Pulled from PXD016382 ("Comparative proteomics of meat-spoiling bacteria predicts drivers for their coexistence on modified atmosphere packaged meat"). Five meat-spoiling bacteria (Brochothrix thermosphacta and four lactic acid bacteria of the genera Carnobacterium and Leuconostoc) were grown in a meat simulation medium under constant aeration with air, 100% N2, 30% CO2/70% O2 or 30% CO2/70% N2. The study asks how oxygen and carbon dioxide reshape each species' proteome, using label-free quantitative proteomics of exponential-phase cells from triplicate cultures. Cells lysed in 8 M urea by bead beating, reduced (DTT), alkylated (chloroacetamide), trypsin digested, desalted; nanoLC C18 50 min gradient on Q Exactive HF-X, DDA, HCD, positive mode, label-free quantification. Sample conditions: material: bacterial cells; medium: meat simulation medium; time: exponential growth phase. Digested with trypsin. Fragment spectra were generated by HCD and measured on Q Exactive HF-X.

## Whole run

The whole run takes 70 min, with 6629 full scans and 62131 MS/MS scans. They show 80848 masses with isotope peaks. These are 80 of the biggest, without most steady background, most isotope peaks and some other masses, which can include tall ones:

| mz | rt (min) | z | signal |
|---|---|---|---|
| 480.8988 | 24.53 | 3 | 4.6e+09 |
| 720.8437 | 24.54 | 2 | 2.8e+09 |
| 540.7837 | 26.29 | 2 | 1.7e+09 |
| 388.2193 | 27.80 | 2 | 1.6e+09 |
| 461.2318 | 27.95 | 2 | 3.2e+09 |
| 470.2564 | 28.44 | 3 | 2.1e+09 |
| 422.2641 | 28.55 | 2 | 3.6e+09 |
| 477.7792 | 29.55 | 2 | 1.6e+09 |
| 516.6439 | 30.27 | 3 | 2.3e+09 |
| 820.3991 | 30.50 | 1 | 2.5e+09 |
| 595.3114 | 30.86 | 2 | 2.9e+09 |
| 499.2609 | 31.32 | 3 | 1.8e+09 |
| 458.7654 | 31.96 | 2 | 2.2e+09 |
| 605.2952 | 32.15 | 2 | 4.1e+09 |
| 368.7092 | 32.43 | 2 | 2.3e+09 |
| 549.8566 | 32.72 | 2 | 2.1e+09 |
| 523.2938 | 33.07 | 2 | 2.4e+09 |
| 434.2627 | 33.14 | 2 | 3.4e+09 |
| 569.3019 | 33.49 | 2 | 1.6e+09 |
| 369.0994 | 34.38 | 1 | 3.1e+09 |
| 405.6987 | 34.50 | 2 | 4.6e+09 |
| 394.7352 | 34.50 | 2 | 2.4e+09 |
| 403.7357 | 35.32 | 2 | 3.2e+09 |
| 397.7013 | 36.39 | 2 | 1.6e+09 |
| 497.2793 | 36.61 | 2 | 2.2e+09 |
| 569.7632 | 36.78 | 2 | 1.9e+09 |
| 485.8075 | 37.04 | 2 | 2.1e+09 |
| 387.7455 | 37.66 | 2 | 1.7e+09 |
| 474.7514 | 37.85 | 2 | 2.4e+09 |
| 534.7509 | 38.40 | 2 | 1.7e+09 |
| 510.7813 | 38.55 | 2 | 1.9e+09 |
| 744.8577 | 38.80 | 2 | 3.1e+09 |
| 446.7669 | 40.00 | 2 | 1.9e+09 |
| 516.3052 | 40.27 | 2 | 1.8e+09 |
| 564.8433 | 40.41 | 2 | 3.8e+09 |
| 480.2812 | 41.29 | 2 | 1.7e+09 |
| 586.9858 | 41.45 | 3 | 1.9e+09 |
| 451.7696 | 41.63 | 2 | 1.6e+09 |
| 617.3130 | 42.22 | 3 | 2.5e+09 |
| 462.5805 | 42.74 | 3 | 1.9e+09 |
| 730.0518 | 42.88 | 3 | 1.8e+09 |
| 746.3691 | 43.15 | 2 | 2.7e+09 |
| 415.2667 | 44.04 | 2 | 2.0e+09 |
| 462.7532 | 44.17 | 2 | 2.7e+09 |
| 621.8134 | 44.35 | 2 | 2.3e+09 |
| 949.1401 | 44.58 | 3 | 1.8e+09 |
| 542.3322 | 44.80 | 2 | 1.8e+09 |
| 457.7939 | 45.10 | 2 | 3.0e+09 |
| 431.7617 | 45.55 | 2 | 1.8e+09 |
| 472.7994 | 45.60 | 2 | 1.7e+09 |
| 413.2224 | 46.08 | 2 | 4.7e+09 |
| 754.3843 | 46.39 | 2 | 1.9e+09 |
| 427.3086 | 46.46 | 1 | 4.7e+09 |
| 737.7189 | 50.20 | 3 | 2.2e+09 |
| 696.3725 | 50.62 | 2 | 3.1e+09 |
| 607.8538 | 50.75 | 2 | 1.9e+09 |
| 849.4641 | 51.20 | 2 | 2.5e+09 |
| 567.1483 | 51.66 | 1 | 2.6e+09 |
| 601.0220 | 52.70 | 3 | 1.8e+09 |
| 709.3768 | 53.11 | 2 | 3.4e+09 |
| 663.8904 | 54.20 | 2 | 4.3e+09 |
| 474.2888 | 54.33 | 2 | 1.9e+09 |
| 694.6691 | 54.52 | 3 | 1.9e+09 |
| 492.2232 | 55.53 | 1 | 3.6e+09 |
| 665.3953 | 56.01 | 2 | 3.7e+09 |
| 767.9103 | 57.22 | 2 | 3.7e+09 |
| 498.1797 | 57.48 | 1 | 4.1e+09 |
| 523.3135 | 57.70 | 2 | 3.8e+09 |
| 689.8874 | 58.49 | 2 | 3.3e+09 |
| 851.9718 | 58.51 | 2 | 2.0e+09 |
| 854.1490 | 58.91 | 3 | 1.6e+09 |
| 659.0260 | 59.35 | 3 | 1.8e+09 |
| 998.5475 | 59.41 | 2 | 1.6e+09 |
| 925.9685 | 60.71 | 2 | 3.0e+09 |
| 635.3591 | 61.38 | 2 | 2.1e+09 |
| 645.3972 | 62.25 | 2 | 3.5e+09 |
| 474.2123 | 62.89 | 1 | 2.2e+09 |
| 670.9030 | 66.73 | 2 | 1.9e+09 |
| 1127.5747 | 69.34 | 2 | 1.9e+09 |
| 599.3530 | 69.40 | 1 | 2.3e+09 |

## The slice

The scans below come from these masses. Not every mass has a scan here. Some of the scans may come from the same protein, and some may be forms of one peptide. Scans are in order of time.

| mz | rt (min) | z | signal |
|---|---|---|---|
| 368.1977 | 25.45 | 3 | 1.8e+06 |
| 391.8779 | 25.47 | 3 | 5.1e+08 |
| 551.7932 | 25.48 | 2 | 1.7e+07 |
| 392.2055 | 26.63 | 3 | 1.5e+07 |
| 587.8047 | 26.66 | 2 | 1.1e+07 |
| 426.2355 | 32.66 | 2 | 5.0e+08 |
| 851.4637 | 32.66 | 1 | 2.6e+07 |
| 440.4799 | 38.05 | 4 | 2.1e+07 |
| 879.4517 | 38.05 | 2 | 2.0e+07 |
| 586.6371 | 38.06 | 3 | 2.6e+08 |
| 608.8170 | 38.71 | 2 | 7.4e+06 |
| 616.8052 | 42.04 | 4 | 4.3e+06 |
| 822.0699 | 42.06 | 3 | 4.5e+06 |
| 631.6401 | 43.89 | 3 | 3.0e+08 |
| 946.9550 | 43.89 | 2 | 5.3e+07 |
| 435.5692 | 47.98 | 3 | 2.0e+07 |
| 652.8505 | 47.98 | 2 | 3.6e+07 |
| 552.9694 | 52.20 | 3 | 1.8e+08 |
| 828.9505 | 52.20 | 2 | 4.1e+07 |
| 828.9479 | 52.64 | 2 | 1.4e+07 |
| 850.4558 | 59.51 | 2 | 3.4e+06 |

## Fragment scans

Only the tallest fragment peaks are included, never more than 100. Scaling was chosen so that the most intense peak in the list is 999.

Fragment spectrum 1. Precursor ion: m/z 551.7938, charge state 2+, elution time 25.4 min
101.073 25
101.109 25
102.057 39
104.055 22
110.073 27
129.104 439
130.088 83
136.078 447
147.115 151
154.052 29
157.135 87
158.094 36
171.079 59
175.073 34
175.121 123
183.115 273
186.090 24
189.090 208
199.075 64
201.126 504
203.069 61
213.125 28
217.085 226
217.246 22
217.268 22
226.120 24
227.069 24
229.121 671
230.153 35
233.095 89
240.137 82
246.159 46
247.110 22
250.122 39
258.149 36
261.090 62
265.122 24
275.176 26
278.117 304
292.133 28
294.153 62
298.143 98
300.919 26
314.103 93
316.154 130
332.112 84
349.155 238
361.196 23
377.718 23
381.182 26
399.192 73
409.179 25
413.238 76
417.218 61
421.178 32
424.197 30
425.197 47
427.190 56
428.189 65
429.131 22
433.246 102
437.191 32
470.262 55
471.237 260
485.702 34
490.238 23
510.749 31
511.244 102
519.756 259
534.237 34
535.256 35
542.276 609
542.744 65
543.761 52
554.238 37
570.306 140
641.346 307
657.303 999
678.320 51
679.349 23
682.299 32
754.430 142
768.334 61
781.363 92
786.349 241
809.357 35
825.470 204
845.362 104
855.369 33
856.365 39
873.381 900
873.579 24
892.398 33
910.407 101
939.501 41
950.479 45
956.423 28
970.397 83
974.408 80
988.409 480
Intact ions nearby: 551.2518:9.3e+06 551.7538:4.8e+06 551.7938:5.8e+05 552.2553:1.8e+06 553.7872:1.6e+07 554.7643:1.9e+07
Fragment ions: y1+ +K at 147.115 | y3+ +GA at 275.176 | y5+ +GT at 433.246 | y6+ +H at 570.306 | y7+ +A at 641.346 | y8+ +I at 754.430 | y8++ at 377.718 | y9+ +A at 825.470 | y9++ at 413.238 | y10++ +N at 470.262 | b2+ +YN at 278.117 | b3+ +A at 349.155 | y1-H2O+ at 129.104 | y1-NH3+ at 130.088 | y2-NH3+ at 201.126 | y3-NH3+ at 258.149 | b2-NH3+ at 261.090 | a2+ at 250.122 | imm K at 101.109 | imm H at 110.073 | imm Y at 136.078
Candidate: YNAIAHGTGAK
Est. probability: 99%
Other contenders: n/a

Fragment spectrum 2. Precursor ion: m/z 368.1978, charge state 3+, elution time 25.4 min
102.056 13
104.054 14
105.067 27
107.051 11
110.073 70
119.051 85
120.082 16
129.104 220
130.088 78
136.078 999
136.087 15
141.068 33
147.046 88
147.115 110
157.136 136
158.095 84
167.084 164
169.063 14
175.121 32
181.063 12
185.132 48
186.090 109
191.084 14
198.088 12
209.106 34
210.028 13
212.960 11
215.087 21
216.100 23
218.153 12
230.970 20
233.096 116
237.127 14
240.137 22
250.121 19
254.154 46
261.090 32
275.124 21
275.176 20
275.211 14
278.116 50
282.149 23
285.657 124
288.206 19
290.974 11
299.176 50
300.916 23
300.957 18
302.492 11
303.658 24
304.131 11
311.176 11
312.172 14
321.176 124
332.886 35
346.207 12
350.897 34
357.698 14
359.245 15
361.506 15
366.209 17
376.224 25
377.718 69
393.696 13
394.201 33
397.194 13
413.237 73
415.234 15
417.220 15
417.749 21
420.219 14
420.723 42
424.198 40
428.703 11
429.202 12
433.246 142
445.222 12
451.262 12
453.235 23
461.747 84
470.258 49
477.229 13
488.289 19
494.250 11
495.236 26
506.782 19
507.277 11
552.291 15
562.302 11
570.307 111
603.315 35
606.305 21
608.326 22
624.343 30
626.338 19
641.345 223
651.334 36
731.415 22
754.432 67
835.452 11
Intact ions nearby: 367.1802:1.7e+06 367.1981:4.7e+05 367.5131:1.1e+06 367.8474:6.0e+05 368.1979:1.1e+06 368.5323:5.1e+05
Same neutral mass as scan 1, in a different charge state and at about the same time. Recurring here: scan 1's y3+, y5+, y6+, y7+, y8+, y8++, y9++ and y10++.
Fragment ions: y1+ +K at 147.115 | y2+ +A at 218.153 | y3+ +G at 275.176 | y4+ +T at 376.224 | y5+ +G at 433.246 | y6+ +H at 570.307 | y6++ at 285.657 | y7+ +A at 641.345 | y7++ at 321.176 | y8+ +I at 754.432 | y8++ at 377.718 | y9++ +A at 413.237 | y10++ +N at 470.258 | b2+ +YN at 278.116 | y1-H2O+ at 129.104 | y1-NH3+ at 130.088 | y5-H2O+ at 415.234 | y6-H2O+ at 552.291 | y7-H2O++ at 312.172 | y10-NH3++ at 461.747 | b2-NH3+ at 261.090 | a2+ at 250.121 | int(AI-CO) at 157.136 | int(NA-CO) at 158.095 | int(AI) at 185.132 | int(NA) at 186.090 | int(GTG-H2O) at 198.088 | int(AH) at 209.106 | int(GTG) at 216.100 | int(NAI) at 299.176 | imm H at 110.073 | imm Y at 136.078
Candidate: YNAIAHGTGAK
Est. probability: 99%
Other contenders: n/a

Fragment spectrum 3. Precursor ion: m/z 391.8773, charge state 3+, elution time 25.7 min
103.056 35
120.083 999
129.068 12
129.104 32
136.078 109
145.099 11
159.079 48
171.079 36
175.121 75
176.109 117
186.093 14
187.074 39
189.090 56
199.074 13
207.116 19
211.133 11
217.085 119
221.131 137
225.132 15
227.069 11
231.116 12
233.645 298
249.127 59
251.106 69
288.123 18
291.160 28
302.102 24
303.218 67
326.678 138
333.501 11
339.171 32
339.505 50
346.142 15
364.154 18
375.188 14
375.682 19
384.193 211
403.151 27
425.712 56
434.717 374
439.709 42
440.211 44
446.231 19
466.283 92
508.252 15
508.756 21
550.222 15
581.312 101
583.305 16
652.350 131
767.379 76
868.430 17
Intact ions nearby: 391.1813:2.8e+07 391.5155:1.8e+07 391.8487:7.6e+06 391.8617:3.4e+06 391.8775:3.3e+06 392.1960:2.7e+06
Fragment ions: a2+ at 207.116 | imm Y at 136.078
Candidate: AYNAIAHGTGAK
Est. probability: 60%
Other contenders: something unlisted, 40%

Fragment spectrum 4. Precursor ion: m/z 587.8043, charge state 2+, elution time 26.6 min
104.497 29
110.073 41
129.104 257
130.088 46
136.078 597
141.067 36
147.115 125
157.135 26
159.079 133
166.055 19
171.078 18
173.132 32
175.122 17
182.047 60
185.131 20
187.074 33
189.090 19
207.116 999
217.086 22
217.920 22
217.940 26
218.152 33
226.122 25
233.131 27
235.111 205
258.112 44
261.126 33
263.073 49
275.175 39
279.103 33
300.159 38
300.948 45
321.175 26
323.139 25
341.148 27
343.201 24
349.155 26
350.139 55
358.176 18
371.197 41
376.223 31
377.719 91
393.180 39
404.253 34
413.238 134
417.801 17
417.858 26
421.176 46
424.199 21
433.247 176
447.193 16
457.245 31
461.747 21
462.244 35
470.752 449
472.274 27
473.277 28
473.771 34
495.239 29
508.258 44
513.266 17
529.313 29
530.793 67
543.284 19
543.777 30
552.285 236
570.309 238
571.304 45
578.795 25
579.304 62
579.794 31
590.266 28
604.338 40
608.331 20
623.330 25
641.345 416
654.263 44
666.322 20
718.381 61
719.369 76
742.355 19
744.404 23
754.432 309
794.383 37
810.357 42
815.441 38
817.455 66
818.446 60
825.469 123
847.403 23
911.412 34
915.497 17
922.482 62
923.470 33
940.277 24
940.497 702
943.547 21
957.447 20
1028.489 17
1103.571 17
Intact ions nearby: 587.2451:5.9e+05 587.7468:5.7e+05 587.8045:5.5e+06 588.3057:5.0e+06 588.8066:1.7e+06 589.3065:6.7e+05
Compared with scan 1, this peptide measures about 72.02 Da heavier. Shared peaks include that scan's y3+, y5+, y6+, y7+, y8+, y8++, y9+ and y9++. Moved by the same mass: that scan's b2+ to 350.139 (b3+ here), b3+ to 421.176 (b4+ here).
Fragment ions: y1+ +K at 147.115 | y2+ +A at 218.152 | y3+ +G at 275.175 | y4+ +T at 376.223 | y5+ +G at 433.247 | y6+ +H at 570.309 | y7+ +A at 641.345 | y7++ at 321.175 | y8+ +I at 754.432 | y8++ at 377.719 | y9+ +A at 825.469 | y9++ at 413.238 | y10+ +N[Deamidated] at 940.497 | y10++ at 470.752 | y11+ +Y at 1103.571 | y11++ at 552.285 | b2+ +AY at 235.111 | b3+ +N[Deamidated] at 350.139 | b4+ +A at 421.176 | b7+ +IAH at 742.355 | b10+ +GTG at 957.447 | b11+ +A at 1028.489 | y1-H2O+ at 129.104 | y1-NH3+ at 130.088 | y7-H2O+ at 623.330 | y10-H2O+ at 922.482 | y10-NH3+ at 923.470 | y10-H2O++ at 461.747 | y10-NH3++ at 462.244 | y11-H2O++ at 543.284 | y11-NH3++ at 543.777 | a2+ at 207.116 | a4+ at 393.180 | precursor-H2O++ at 578.795 | int(GT-H2O) at 141.067 | int(AI-CO) at 157.135 | int(GT) at 159.079 | int(AI) at 185.131 | int(N[Deamidated]A) at 187.074 | int(YN[Deamidated]) at 279.103 | int(N[Deamidated]AI) at 300.159 | int(N[Deamidated]AIA) at 371.197 | imm H at 110.073 | imm Y at 136.078
Candidate: AYN[Deamidated]AIAHGTGAK
Est. probability: 99%
Other contenders: n/a

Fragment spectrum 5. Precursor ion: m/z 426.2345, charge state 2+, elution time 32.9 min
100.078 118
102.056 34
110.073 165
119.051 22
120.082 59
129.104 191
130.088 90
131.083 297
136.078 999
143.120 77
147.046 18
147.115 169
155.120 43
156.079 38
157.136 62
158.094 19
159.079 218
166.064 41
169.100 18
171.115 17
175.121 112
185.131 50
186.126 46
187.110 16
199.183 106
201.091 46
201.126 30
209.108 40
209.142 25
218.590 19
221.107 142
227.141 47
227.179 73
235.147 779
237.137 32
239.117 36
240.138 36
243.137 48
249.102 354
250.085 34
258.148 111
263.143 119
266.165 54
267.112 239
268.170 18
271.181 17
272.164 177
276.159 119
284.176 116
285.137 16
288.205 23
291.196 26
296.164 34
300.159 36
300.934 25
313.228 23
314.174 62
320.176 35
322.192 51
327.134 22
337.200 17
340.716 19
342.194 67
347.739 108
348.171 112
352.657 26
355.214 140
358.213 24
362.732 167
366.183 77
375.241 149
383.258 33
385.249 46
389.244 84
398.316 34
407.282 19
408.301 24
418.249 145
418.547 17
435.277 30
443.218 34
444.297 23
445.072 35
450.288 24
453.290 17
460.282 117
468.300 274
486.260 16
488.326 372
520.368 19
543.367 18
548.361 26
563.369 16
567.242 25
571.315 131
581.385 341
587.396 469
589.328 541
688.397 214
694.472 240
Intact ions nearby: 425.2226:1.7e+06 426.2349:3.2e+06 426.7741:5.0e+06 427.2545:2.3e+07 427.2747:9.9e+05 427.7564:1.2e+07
Fragment ions: y1+ +K at 147.115 | y2+ +E at 276.159 | y3+ +L at 389.244 | y4+ +A at 460.282 | y5+ +E at 589.328 | y6+ +V at 688.397 | b2+ +YV at 263.143 | y1-H2O+ at 129.104 | y1-NH3+ at 130.088 | y2-H2O+ at 258.148 | y5-H2O+ at 571.315 | a2+ at 235.147 | int(EAL-H2O) at 296.164 | int(VEA) at 300.159 | int(EAL) at 314.174 | int(EALE) at 443.218 | imm E at 102.056 | imm Y at 136.078
Candidate: YVEALEK
Est. probability: 99%
Other contenders: n/a
Probable second peptide in the scan: SALLIAHK [z=2] - b2+ at 159.079 | b3+ at 272.164 | y2+ at 284.176 | y3+ at 355.214 | b4+ at 385.249 | y4+ at 468.300 | y5+ at 581.385 | y6+ at 694.472

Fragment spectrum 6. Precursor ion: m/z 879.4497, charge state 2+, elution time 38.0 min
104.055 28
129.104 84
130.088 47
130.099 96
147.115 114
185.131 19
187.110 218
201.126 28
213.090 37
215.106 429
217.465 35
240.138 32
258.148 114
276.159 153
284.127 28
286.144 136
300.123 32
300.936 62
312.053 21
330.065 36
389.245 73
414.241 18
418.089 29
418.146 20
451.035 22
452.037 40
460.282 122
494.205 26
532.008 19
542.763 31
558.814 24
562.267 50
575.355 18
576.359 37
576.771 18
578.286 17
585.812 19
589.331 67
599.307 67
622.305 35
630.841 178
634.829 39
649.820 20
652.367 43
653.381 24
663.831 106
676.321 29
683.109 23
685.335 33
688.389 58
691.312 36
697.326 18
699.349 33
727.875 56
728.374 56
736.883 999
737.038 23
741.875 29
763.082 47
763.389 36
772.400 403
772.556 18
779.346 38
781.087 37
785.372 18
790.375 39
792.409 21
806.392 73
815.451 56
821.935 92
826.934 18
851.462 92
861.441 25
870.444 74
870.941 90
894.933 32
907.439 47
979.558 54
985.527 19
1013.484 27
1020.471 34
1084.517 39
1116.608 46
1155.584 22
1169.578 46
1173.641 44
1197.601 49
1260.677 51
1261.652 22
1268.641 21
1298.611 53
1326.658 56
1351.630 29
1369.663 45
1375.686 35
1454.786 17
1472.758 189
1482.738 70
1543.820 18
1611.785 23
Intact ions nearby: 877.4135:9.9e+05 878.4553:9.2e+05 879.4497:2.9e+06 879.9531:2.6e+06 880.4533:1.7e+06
Against scan 5, this peptide measures about 906.43 Da heavier. Recurring here: that scan's y1+, y2+, y3+, y4+ and y5+. Moved by the same mass: scan 5's b2+ to 1169.578 (b11+ here).
Fragment ions: y1+ +K at 147.115 | y2+ +E at 276.159 | y3+ +L at 389.245 | y4+ +A at 460.282 | y5+ +E at 589.331 | y7+ +YV at 851.462 | y8+ +K at 979.558 | y9++ +H at 558.814 | y10+ +G at 1173.641 | y11+ +S at 1260.677 | y11++ at 630.841 | y13+ +PD at 1472.758 | y13++ at 736.883 | y14++ +A at 772.400 | y15++ +V at 821.935 | b2+ +DV at 215.106 | b3+ +A at 286.144 | b8+ at 779.346 | b9+ +K at 907.439 | b11+ +YV at 1169.578 | b12+ +E at 1298.611 | b13+ +A at 1369.663 | b13++ at 685.335 | b14+ +L at 1482.738 | b14++ at 741.875 | b15+ +E at 1611.785 | b15++ at 806.392 | y1-H2O+ at 129.104 | y1-NH3+ at 130.088 | y13-H2O++ at 727.875 | y13-NH3++ at 728.374 | y14-H2O++ at 763.389 | b11-NH3++ at 576.771 | b13-H2O++ at 676.321 | a2+ at 187.110 | a3+ at 258.148 | precursor-H2O++ at 870.444 | precursor-NH3++ at 870.941 | int(AL) at 185.131 | int(PD) at 213.090 | int(APD) at 284.127 | int(PDS) at 300.123 | int(PDSGH) at 494.205 | int(PDSGHK) at 622.305
Candidate: DVAPDSGHKYVEALEK
Est. probability: 99%
Other contenders: n/a

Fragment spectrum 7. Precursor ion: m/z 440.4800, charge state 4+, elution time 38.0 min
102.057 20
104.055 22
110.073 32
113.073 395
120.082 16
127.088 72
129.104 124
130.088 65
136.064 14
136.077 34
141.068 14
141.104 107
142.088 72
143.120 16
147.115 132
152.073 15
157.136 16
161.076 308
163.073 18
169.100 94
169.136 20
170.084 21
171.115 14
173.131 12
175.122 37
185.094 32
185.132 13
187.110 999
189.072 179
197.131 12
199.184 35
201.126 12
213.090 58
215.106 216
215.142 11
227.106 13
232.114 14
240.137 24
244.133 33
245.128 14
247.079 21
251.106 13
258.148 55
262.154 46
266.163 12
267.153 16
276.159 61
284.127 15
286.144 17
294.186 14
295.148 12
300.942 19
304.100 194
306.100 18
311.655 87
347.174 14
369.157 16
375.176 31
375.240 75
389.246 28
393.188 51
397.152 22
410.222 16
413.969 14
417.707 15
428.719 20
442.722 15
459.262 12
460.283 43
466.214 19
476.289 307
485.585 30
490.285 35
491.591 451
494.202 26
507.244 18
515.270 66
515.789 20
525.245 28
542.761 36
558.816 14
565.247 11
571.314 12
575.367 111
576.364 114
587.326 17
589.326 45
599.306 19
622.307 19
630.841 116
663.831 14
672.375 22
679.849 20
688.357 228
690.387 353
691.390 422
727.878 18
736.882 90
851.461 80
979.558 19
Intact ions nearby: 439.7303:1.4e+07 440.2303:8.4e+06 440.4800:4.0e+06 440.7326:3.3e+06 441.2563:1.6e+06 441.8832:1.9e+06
Fragment ions: y1+ +K at 147.115 | y2+ +E at 276.159 | y3+ +L at 389.246 | y4+ +A at 460.283 | y5+ +E at 589.326 | y7+ +YV at 851.461 | y8+ +K at 979.558 | y8++ at 490.285 | y9++ +H at 558.816 | y10++ +G at 587.326 | y11++ +S at 630.841 | y12++ +D at 688.357 | y13++ +P at 736.882 | y13+++ at 491.591 | y14+++ +A at 515.270 | b2+ +DV at 215.106 | b3+ +A at 286.144 | y1-H2O+ at 129.104 | y1-NH3+ at 130.088 | y5-H2O+ at 571.314 | y12-NH3++ at 679.849 | y13-H2O++ at 727.878 | a2+ at 187.110 | a3+ at 258.148 | int(AP-CO) at 141.104 | int(VA-CO) at 143.120 | int(AL-CO) at 157.136 | int(AP) at 169.100 | int(VA) at 171.115 | int(PD-CO) at 185.094 | int(AL) at 185.132 | int(PD) at 213.090 | int(HK) at 266.163 | int(APD) at 284.127 | int(DSGH) at 397.152 | int(SGHK) at 410.222 | int(PDSGHK) at 622.307 | imm E at 102.057 | imm H at 110.073 | imm Y at 136.077
Candidate: DVAPDSGHKYVEALEK via the M+1 peak
Est. probability: 99%
Other contenders: n/a

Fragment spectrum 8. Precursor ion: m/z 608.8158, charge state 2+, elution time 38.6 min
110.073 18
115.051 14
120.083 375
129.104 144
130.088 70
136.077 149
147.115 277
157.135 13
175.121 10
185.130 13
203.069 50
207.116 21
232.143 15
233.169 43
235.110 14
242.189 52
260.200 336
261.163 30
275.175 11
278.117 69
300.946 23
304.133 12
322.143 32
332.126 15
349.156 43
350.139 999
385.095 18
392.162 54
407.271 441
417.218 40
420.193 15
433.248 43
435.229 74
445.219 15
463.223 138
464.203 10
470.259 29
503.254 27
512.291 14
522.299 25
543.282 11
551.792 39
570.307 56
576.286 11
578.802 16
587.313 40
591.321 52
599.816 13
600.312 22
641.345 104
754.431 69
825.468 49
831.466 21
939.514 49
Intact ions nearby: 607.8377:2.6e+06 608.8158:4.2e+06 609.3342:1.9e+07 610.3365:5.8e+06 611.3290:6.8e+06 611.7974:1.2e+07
Relative to scan 4, the neutral mass is about 42.02 Da heavier. Recurring here: scan 4's y1+, y3+, y5+, y6+, y7+, y8+ and y9+. Moved by the same mass: scan 4's b3+ to 392.162.
Fragment ions: y1+ +K at 147.115 | y3+ +GA at 275.175 | y5+ +GT at 433.248 | y6+ +H at 570.307 | y7+ +A at 641.345 | y8+ +I at 754.431 | y9+ +A at 825.468 | y10+ +N at 939.514 | y10++ at 470.259 | y11++ +Y at 551.792 | b1+ +[Carbamyl]-A at 115.051 | b2+ +Y at 278.117 | b3+ +N at 392.162 | b5+ +AI at 576.286 | y1-H2O+ at 129.104 | y1-NH3+ at 130.088 | y11-NH3++ at 543.282 | int(YNA) at 349.156 | imm H at 110.073 | imm Y at 136.077
Candidate: [Carbamyl]-AYNAIAHGTGAK
Est. probability: 85%
Other contenders: something unlisted, 15%

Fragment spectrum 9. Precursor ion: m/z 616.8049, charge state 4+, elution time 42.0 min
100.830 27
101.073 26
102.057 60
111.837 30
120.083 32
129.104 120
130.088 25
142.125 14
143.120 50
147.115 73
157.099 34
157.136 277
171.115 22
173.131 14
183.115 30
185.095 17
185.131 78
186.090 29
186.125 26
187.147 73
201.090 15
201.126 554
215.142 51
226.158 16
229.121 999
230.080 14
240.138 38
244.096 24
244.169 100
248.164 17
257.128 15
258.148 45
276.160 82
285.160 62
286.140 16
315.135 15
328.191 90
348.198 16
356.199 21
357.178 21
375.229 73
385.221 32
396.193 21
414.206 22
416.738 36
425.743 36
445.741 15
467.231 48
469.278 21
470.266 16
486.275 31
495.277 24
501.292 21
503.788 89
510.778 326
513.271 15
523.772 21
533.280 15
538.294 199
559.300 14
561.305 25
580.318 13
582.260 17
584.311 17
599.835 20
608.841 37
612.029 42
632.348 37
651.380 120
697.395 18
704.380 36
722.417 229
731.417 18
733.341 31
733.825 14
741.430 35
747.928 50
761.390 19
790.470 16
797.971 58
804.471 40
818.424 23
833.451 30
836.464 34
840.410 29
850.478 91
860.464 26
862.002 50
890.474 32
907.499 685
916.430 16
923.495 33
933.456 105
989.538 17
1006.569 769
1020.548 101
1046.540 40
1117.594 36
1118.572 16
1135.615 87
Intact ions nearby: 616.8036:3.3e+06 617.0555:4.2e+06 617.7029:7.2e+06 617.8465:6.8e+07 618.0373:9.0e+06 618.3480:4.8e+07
Fragment ions: y1+ +K at 147.115 | y2+ +T at 248.164 | y3+ +H at 385.221 | y4+ +T at 486.275 | y6+ +AF at 704.380 | y7+ +N at 818.424 | y8+ +N[Deamidated] at 933.456 | y8++ at 467.231 | y9+ +L at 1046.540 | y9++ at 523.772 | b2+ +AI at 185.131 | b16++ at 916.430 | y1-H2O+ at 129.104 | y1-NH3+ at 130.088 | a2+ at 157.136 | imm Q at 101.073 | imm E at 102.057 | imm F at 120.083
Candidate: AIEEKEFQENEALN[Deamidated]NAFTHTK
Est. probability: 85%
Other contenders: AIEEKEFQENEALNN[Deamidated]AFTHTK, 5%
These differ only in where the modification sits.

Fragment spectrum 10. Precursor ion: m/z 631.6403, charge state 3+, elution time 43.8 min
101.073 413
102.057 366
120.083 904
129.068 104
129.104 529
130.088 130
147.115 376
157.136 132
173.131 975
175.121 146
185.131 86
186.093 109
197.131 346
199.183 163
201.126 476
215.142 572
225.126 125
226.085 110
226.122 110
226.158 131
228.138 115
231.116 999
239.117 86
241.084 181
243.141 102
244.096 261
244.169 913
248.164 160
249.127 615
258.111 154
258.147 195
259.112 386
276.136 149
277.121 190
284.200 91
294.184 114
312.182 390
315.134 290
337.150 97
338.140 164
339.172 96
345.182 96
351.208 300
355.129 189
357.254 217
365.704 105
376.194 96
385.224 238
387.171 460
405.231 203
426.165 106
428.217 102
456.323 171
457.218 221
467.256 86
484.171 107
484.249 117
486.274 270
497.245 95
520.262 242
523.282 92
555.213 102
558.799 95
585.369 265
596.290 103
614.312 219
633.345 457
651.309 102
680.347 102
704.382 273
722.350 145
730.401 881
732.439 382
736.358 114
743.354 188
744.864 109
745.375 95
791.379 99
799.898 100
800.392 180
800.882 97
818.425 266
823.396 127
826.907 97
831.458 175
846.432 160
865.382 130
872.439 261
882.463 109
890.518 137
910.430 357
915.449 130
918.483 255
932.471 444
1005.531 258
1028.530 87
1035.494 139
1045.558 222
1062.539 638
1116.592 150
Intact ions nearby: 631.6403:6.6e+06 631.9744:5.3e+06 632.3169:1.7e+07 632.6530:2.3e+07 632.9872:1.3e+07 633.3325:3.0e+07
Compared with scan 9, this peptide measures about 571.29 Da lighter. Shared peaks include scan 9's y1+, y2+, y3+, y4+, y6+ and y7+.
Fragment ions: y1+ +K at 147.115 | y2+ +T at 248.164 | y3+ +H at 385.224 | y4+ +T at 486.274 | y5+ +F at 633.345 | y6+ +A at 704.382 | y7+ +N at 818.425 | y8+ +N at 932.471 | y9+ +L at 1045.558 | y9++ at 523.282 | y10+ +A at 1116.592 | y10++ at 558.799 | y12++ +NE at 680.347 | y13++ +E at 744.864 | b2+ +EF at 277.121 | y1-H2O+ at 129.104 | y1-NH3+ at 130.088 | y8-NH3+ at 915.449 | y9-NH3+ at 1028.530 | y11-H2O++ at 614.312 | y13-NH3++ at 736.358 | y14-H2O++ at 799.898 | y14-NH3++ at 800.392 | b2-H2O+ at 259.112 | b3-H2O+ at 387.171 | b15-NH3++ at 865.382 | a1+ at 102.057 | a2+ at 249.127 | int(NEA) at 315.134 | int(NEAL) at 428.217 | imm Q at 101.073 | imm F at 120.083
Candidate: EFQENEALNNAFTHTK
Est. probability: 99%
Other contenders: n/a
Probable second peptide in the scan: MKANELNALSTAEM[Oxidation]VEK [z=3] - y5+ at 651.309 | y6+ at 722.350 | y7+ at 823.396 | b8+ at 872.439 | y8+ at 910.430

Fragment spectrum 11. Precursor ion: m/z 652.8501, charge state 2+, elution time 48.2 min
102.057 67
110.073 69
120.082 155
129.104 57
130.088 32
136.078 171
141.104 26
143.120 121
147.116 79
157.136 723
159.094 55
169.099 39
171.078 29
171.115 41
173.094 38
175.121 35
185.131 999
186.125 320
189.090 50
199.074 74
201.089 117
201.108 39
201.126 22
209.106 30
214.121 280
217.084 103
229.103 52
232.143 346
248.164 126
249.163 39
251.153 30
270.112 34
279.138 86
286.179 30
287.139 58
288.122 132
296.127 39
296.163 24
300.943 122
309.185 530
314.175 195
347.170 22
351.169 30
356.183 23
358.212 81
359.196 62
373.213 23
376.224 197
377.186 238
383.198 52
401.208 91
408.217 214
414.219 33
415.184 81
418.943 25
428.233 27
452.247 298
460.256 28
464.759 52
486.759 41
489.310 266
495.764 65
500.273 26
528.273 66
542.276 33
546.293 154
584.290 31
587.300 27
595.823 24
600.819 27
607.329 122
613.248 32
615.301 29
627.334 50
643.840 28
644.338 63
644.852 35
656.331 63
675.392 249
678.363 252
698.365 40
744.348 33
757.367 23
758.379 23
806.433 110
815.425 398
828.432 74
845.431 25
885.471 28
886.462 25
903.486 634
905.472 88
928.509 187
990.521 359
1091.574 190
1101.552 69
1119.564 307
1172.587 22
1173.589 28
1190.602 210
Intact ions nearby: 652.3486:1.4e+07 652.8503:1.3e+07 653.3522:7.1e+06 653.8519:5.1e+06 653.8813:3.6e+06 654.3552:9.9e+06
Fragment ions: y1+ +R at 175.121 | y2+ +G at 232.143 | y3+ +D at 347.170 | y4+ +L at 460.256 | y5+ +F at 607.329 | y6+ +A at 678.363 | y7+ +H at 815.425 | y7++ at 408.217 | y8+ +I at 928.509 | y8++ at 464.759 | y9+ +Y at 1091.574 | y9++ at 546.293 | y10++ +V at 595.823 | b2+ +NV at 214.121 | b3+ +Y at 377.186 | b5+ +IH at 627.334 | b6+ +A at 698.365 | b7+ +F at 845.431 | b7-H2O++ at 414.219 | b9-H2O++ at 528.273 | a2+ at 186.125 | precursor-H2O++ at 643.840 | precursor-NH3++ at 644.338 | imm H at 110.073 | imm F at 120.082 | imm Y at 136.078
Candidate: NVYIHAFLDGR
Est. probability: 99%
Other contenders: n/a
Probable second peptide in the scan: IAESPMWLQTK [z=2] - y1+ at 147.116 | b2+ at 185.131 | y2+ at 248.164 | b3+ at 314.175 | y3+ at 376.224 | b4+ at 401.208 | y4+ at 489.310 | y5+ at 675.392 | y6+ at 806.433 | y7+ at 903.486 | y8+ at 990.521 | y9+ at 1119.564 | y10+ at 1190.602

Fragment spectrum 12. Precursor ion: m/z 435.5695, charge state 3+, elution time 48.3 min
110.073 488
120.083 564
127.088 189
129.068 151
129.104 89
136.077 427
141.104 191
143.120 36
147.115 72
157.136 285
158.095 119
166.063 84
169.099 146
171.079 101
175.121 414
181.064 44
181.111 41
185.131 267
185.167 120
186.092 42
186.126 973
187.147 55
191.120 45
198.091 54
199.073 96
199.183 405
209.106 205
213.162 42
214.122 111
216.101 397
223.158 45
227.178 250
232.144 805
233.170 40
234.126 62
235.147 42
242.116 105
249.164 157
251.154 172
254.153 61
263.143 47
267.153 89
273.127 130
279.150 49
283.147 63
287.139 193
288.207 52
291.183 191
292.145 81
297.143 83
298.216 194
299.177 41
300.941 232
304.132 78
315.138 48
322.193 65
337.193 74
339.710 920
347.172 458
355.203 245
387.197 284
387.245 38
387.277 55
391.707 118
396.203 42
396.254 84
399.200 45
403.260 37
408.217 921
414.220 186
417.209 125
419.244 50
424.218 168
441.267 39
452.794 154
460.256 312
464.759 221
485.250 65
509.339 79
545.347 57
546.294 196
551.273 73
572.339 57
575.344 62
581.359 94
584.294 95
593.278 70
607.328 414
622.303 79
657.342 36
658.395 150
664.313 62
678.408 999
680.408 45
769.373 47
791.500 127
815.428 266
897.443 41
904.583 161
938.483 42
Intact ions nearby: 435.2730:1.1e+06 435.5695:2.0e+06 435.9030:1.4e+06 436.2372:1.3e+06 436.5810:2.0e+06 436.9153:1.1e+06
The same neutral mass as scan 11, at another charge and at about the same time. Shared peaks include that scan's y2+, y3+, y4+, y5+, y7+, y7++, y8++ and y9++.
Fragment ions: y1+ +R at 175.121 | y2+ +G at 232.144 | y3+ +D at 347.172 | y4+ +L at 460.256 | y5+ +F at 607.328 | y7+ +HA at 815.428 | y7++ at 408.217 | y8++ +I at 464.759 | y9++ +Y at 546.294 | b2+ +NV at 214.122 | y1-NH3+ at 158.095 | b7-H2O++ at 414.220 | a2+ at 186.126 | int(IHA) at 322.193 | imm H at 110.073 | imm F at 120.083 | imm Y at 136.077
Candidate: NVYIHAFLDGR
Est. probability: 99%
Other contenders: n/a

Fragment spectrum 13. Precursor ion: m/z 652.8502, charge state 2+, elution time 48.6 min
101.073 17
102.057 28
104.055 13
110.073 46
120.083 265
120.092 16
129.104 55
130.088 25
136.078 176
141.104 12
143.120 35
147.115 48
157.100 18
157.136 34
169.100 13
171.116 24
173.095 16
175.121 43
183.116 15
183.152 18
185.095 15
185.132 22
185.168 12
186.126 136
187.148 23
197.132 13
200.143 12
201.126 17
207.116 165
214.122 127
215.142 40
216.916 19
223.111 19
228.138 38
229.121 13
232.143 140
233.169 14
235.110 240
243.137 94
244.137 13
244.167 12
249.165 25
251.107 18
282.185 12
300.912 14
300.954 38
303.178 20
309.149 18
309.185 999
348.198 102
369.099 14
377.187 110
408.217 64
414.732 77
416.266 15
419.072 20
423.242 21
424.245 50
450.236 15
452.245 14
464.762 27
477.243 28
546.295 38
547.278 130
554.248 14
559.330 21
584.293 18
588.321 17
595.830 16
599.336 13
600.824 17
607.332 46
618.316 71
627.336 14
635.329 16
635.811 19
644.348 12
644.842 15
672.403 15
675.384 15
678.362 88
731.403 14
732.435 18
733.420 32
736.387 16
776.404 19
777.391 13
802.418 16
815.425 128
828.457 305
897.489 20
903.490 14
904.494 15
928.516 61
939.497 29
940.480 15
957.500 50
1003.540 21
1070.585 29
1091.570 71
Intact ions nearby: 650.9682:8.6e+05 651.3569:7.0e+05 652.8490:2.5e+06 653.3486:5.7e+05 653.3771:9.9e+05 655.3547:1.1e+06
The same precursor as scan 11 and at about the same time. Shared peaks include scan 11's y6+, y7+, y7++, y8+, y8++, y9+, y9++ and y10++.
Fragment ions: y1+ +R at 175.121 | y2+ +G at 232.143 | y5+ +FLD at 607.332 | y6+ +A at 678.362 | y7+ +H at 815.425 | y7++ at 408.217 | y8+ +I at 928.516 | y8++ at 464.762 | y9+ +Y at 1091.570 | y9++ at 546.295 | y10++ +V at 595.830 | b2+ +NV at 214.122 | b3+ +Y at 377.187 | b5+ +IH at 627.336 | a2+ at 186.126 | a5+ at 599.336 | precursor-NH3++ at 644.348 | imm H at 110.073 | imm F at 120.083 | imm Y at 136.078
Candidate: NVYIHAFLDGR
Est. probability: 99%
Other contenders: n/a

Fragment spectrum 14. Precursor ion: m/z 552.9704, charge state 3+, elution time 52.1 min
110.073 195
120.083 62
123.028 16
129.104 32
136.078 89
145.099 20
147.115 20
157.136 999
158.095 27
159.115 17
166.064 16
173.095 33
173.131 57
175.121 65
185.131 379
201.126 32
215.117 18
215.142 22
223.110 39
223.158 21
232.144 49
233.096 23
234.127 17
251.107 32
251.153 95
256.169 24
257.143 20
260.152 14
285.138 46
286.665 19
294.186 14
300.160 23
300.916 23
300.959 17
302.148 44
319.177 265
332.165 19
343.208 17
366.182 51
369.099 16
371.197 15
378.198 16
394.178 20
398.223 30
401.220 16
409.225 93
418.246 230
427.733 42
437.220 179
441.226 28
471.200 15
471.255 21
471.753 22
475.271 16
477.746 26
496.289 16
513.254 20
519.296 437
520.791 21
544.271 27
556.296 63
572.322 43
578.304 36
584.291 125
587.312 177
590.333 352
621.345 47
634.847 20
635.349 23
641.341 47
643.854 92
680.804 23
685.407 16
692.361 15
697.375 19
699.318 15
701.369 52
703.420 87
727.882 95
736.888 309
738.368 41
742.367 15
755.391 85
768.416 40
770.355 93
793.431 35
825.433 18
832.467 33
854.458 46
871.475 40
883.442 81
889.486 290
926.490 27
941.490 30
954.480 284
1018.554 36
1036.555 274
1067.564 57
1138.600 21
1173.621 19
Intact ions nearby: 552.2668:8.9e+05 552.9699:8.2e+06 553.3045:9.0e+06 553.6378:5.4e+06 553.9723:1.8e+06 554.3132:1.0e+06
Fragment ions: y1+ +R at 175.121 | y2+ +G at 232.144 | y3+ +S at 319.177 | y4+ +V at 418.246 | y5+ +T at 519.296 | y5++ at 260.152 | y6+ +A at 590.333 | y7+ +I at 703.420 | y8+ +E at 832.467 | y9+ +G at 889.486 | y10+ +F at 1036.555 | y11+ +H at 1173.621 | y11++ at 587.312 | y12++ +L at 643.854 | y13++ +D at 701.369 | y14++ +A at 736.888 | y15++ +L at 793.431 | b2+ +AL at 185.131 | b3+ +A at 256.169 | b4+ +D at 371.197 | b6+ +LH at 621.345 | b7+ +F at 768.416 | b8+ +G at 825.433 | b9+ +E at 954.480 | b9++ at 477.746 | b10+ +I at 1067.564 | b11+ +A at 1138.600 | y1-NH3+ at 158.095 | y2-NH3+ at 215.117 | y3-NH3+ at 302.148 | y4-NH3+ at 401.220 | y6-H2O+ at 572.322 | y6-H2O++ at 286.665 | y7-H2O+ at 685.407 | y7-H2O++ at 343.208 | y9-H2O+ at 871.475 | y10-H2O+ at 1018.554 | y11-H2O++ at 578.304 | y12-H2O++ at 634.847 | y13-H2O++ at 692.361 | y14-H2O++ at 727.882 | a2+ at 157.136 | a9+ at 926.490 | int(AT-CO) at 145.099 | int(AT) at 173.095 | int(TV-CO) at 173.131 | int(TV) at 201.126 | int(LH-CO) at 223.158 | int(LH) at 251.153 | int(HF-CO) at 257.143 | int(HF) at 285.138 | int(LAD) at 300.160 | int(DLH) at 366.182 | int(LHF) at 398.223 | int(ADLH) at 437.220 | int(DLHF) at 513.254 | imm H at 110.073 | imm F at 120.083 | y12-H2O++ iso1 at 635.349
Candidate: ALADLHFGEIATVSGR
Est. probability: 99%
Other contenders: n/a

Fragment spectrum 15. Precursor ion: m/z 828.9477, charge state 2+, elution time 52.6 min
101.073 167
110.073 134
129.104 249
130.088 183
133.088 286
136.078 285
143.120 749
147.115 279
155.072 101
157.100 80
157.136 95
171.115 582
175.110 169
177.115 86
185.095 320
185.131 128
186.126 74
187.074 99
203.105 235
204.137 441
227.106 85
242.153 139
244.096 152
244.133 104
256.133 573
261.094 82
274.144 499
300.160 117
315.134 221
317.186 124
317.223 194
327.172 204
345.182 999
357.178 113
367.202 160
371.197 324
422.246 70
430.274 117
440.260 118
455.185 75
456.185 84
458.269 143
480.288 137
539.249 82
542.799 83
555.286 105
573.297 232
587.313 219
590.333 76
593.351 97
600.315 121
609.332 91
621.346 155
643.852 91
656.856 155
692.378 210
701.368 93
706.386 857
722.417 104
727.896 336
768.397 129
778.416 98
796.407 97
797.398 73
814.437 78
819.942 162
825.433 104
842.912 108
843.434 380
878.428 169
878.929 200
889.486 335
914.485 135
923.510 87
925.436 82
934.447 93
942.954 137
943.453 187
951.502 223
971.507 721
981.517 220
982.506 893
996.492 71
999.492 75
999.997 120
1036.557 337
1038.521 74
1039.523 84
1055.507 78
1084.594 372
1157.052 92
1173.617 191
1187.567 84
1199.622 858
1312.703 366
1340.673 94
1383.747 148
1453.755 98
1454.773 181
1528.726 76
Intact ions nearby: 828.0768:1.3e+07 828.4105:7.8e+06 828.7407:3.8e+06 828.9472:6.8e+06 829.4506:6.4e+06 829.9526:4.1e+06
Same neutral mass as scan 14, in a different charge state. Recurring here: scan 14's b8+, y6+, y9+, y10+, y11+, y11++, y12++ and y13++.
Fragment ions: y6+ at 590.333 | y9+ +GEI at 889.486 | y10+ +F at 1036.557 | y11+ +H at 1173.617 | y11++ at 587.313 | y12++ +L at 643.852 | y13++ +D at 701.368 | b2+ +AL at 185.131 | b4+ +AD at 371.197 | b6+ +LH at 621.346 | b8+ +FG at 825.433 | y14-H2O+ at 1454.773 | a2+ at 157.136 | a6+ at 593.351 | precursor-H2O++ at 819.942 | imm H at 110.073
Candidate: ALADLHFGEIATVSGR
Est. probability: 90%
Other contenders: n/a
Probable second peptide in the scan: AVADQLEAGVDTSWLEKEGDGYK [z=3] - y1+ at 147.115 | b2+ at 171.115 | b3+ at 242.153 | y3+ at 367.202 | y5+ at 539.249 | y8+ at 925.436 | y9+ at 1038.521

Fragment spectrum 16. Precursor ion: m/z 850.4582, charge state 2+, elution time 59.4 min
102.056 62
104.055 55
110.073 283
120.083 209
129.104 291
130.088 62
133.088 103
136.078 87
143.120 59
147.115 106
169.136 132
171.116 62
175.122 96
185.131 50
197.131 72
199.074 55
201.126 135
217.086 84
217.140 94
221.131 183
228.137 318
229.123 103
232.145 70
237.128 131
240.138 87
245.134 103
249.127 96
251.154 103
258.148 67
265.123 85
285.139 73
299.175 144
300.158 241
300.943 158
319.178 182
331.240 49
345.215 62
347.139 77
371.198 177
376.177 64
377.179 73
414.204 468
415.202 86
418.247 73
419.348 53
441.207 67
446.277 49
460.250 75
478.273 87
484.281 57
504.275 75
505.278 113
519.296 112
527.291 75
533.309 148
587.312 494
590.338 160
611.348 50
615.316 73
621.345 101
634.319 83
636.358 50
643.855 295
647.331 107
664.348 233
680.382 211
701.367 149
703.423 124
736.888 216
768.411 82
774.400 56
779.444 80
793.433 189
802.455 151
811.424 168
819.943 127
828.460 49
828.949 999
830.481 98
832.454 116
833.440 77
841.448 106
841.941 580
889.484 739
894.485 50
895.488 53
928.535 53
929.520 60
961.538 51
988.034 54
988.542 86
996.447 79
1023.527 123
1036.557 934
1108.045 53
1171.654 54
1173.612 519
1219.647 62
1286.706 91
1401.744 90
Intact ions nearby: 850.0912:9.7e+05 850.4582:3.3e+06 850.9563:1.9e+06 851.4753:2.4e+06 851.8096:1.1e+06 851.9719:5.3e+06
Against scan 14, this peptide measures about 43.01 Da heavier. Shared peaks include that scan's y9+, y10+, y11+, y11++, y12++, y13++, y14++ and y15++. Moved by the same mass: that scan's b2+ to 228.137, b3+ to 299.175, b4+ to 414.204, b6+ to 664.348, b7+ to 811.424.
Fragment ions: y1+ +R at 175.122 | y2+ +G at 232.145 | y3+ +S at 319.178 | y4+ +V at 418.247 | y5+ +T at 519.296 | y6+ +A at 590.338 | y7+ +I at 703.423 | y8+ +E at 832.454 | y9+ +G at 889.484 | y10+ +F at 1036.557 | y11+ +H at 1173.612 | y11++ at 587.312 | y12+ +L at 1286.706 | y12++ at 643.855 | y13+ +D at 1401.744 | y13++ at 701.367 | y14++ +A at 736.888 | y15++ +L at 793.433 | b2+ +[Carbamyl]-AL at 228.137 | b3+ +A at 299.175 | b4+ +D at 414.204 | b5+ +L at 527.291 | b6+ +H at 664.348 | b7+ +F at 811.424 | a6+ at 636.358 | precursor-H2O++ at 841.448 | precursor-NH3++ at 841.941 | int(LA) at 185.131 | int(TV) at 201.126 | int(DL) at 229.123 | int(LH) at 251.154 | int(HF) at 285.139 | int(LAD) at 300.158 | int(GEIA) at 371.198 | imm E at 102.056 | imm H at 110.073 | imm F at 120.083
Candidate: [Carbamyl]-ALADLHFGEIATVSGR
Est. probability: 90%
Other contenders: n/a

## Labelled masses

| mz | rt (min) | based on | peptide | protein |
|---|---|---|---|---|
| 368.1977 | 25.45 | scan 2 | YNAIAHGTGAK | gpmI |
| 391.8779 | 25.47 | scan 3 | AYNAIAHGTGAK (uncertain) | gpmI, if the peptide is right |
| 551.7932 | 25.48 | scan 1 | YNAIAHGTGAK | gpmI |
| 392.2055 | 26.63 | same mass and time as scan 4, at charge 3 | AYN[Deamidated]AIAHGTGAK | gpmI |
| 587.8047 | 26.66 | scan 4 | AYN[Deamidated]AIAHGTGAK | gpmI |
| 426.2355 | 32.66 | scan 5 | YVEALEK | gpmI |
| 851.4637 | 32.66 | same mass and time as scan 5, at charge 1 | YVEALEK | gpmI |
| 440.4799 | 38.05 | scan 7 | DVAPDSGHKYVEALEK via the M+1 peak | gpmI |
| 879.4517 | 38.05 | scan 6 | DVAPDSGHKYVEALEK | gpmI |
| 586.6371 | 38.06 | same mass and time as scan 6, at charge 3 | DVAPDSGHKYVEALEK | gpmI |
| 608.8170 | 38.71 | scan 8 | [Carbamyl]-AYNAIAHGTGAK | gpmI |
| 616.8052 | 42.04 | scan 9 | AIEEKEFQENEALN[Deamidated]NAFTHTK (site uncertain) | gpmI |
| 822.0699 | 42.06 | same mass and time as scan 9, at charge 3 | AIEEKEFQENEALN[Deamidated]NAFTHTK (site uncertain) | gpmI |
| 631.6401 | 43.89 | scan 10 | EFQENEALNNAFTHTK | gpmI |
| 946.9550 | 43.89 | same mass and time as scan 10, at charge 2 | EFQENEALNNAFTHTK | gpmI |
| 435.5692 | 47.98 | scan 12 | NVYIHAFLDGR | gpmI |
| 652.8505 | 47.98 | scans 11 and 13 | NVYIHAFLDGR | gpmI |
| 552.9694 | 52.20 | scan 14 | ALADLHFGEIATVSGR | gpmI |
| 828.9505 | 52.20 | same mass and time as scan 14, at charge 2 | ALADLHFGEIATVSGR | gpmI |
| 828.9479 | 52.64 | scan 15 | ALADLHFGEIATVSGR | gpmI |
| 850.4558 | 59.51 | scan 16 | [Carbamyl]-ALADLHFGEIATVSGR | gpmI |

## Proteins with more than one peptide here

- Scans 1, 2, 4, 5, 6, 7, 8, 9, 10, 11, 12, 13, 14, 15 and 16: 8 peptides of 2,3-bisphosphoglycerate-independent phosphoglycerate mutase (gpmI, A0AAW9K1F3). These scans cover residues 85-105, 143-185 and 201-212 of its 509 residues. Scan 3 may belong here too.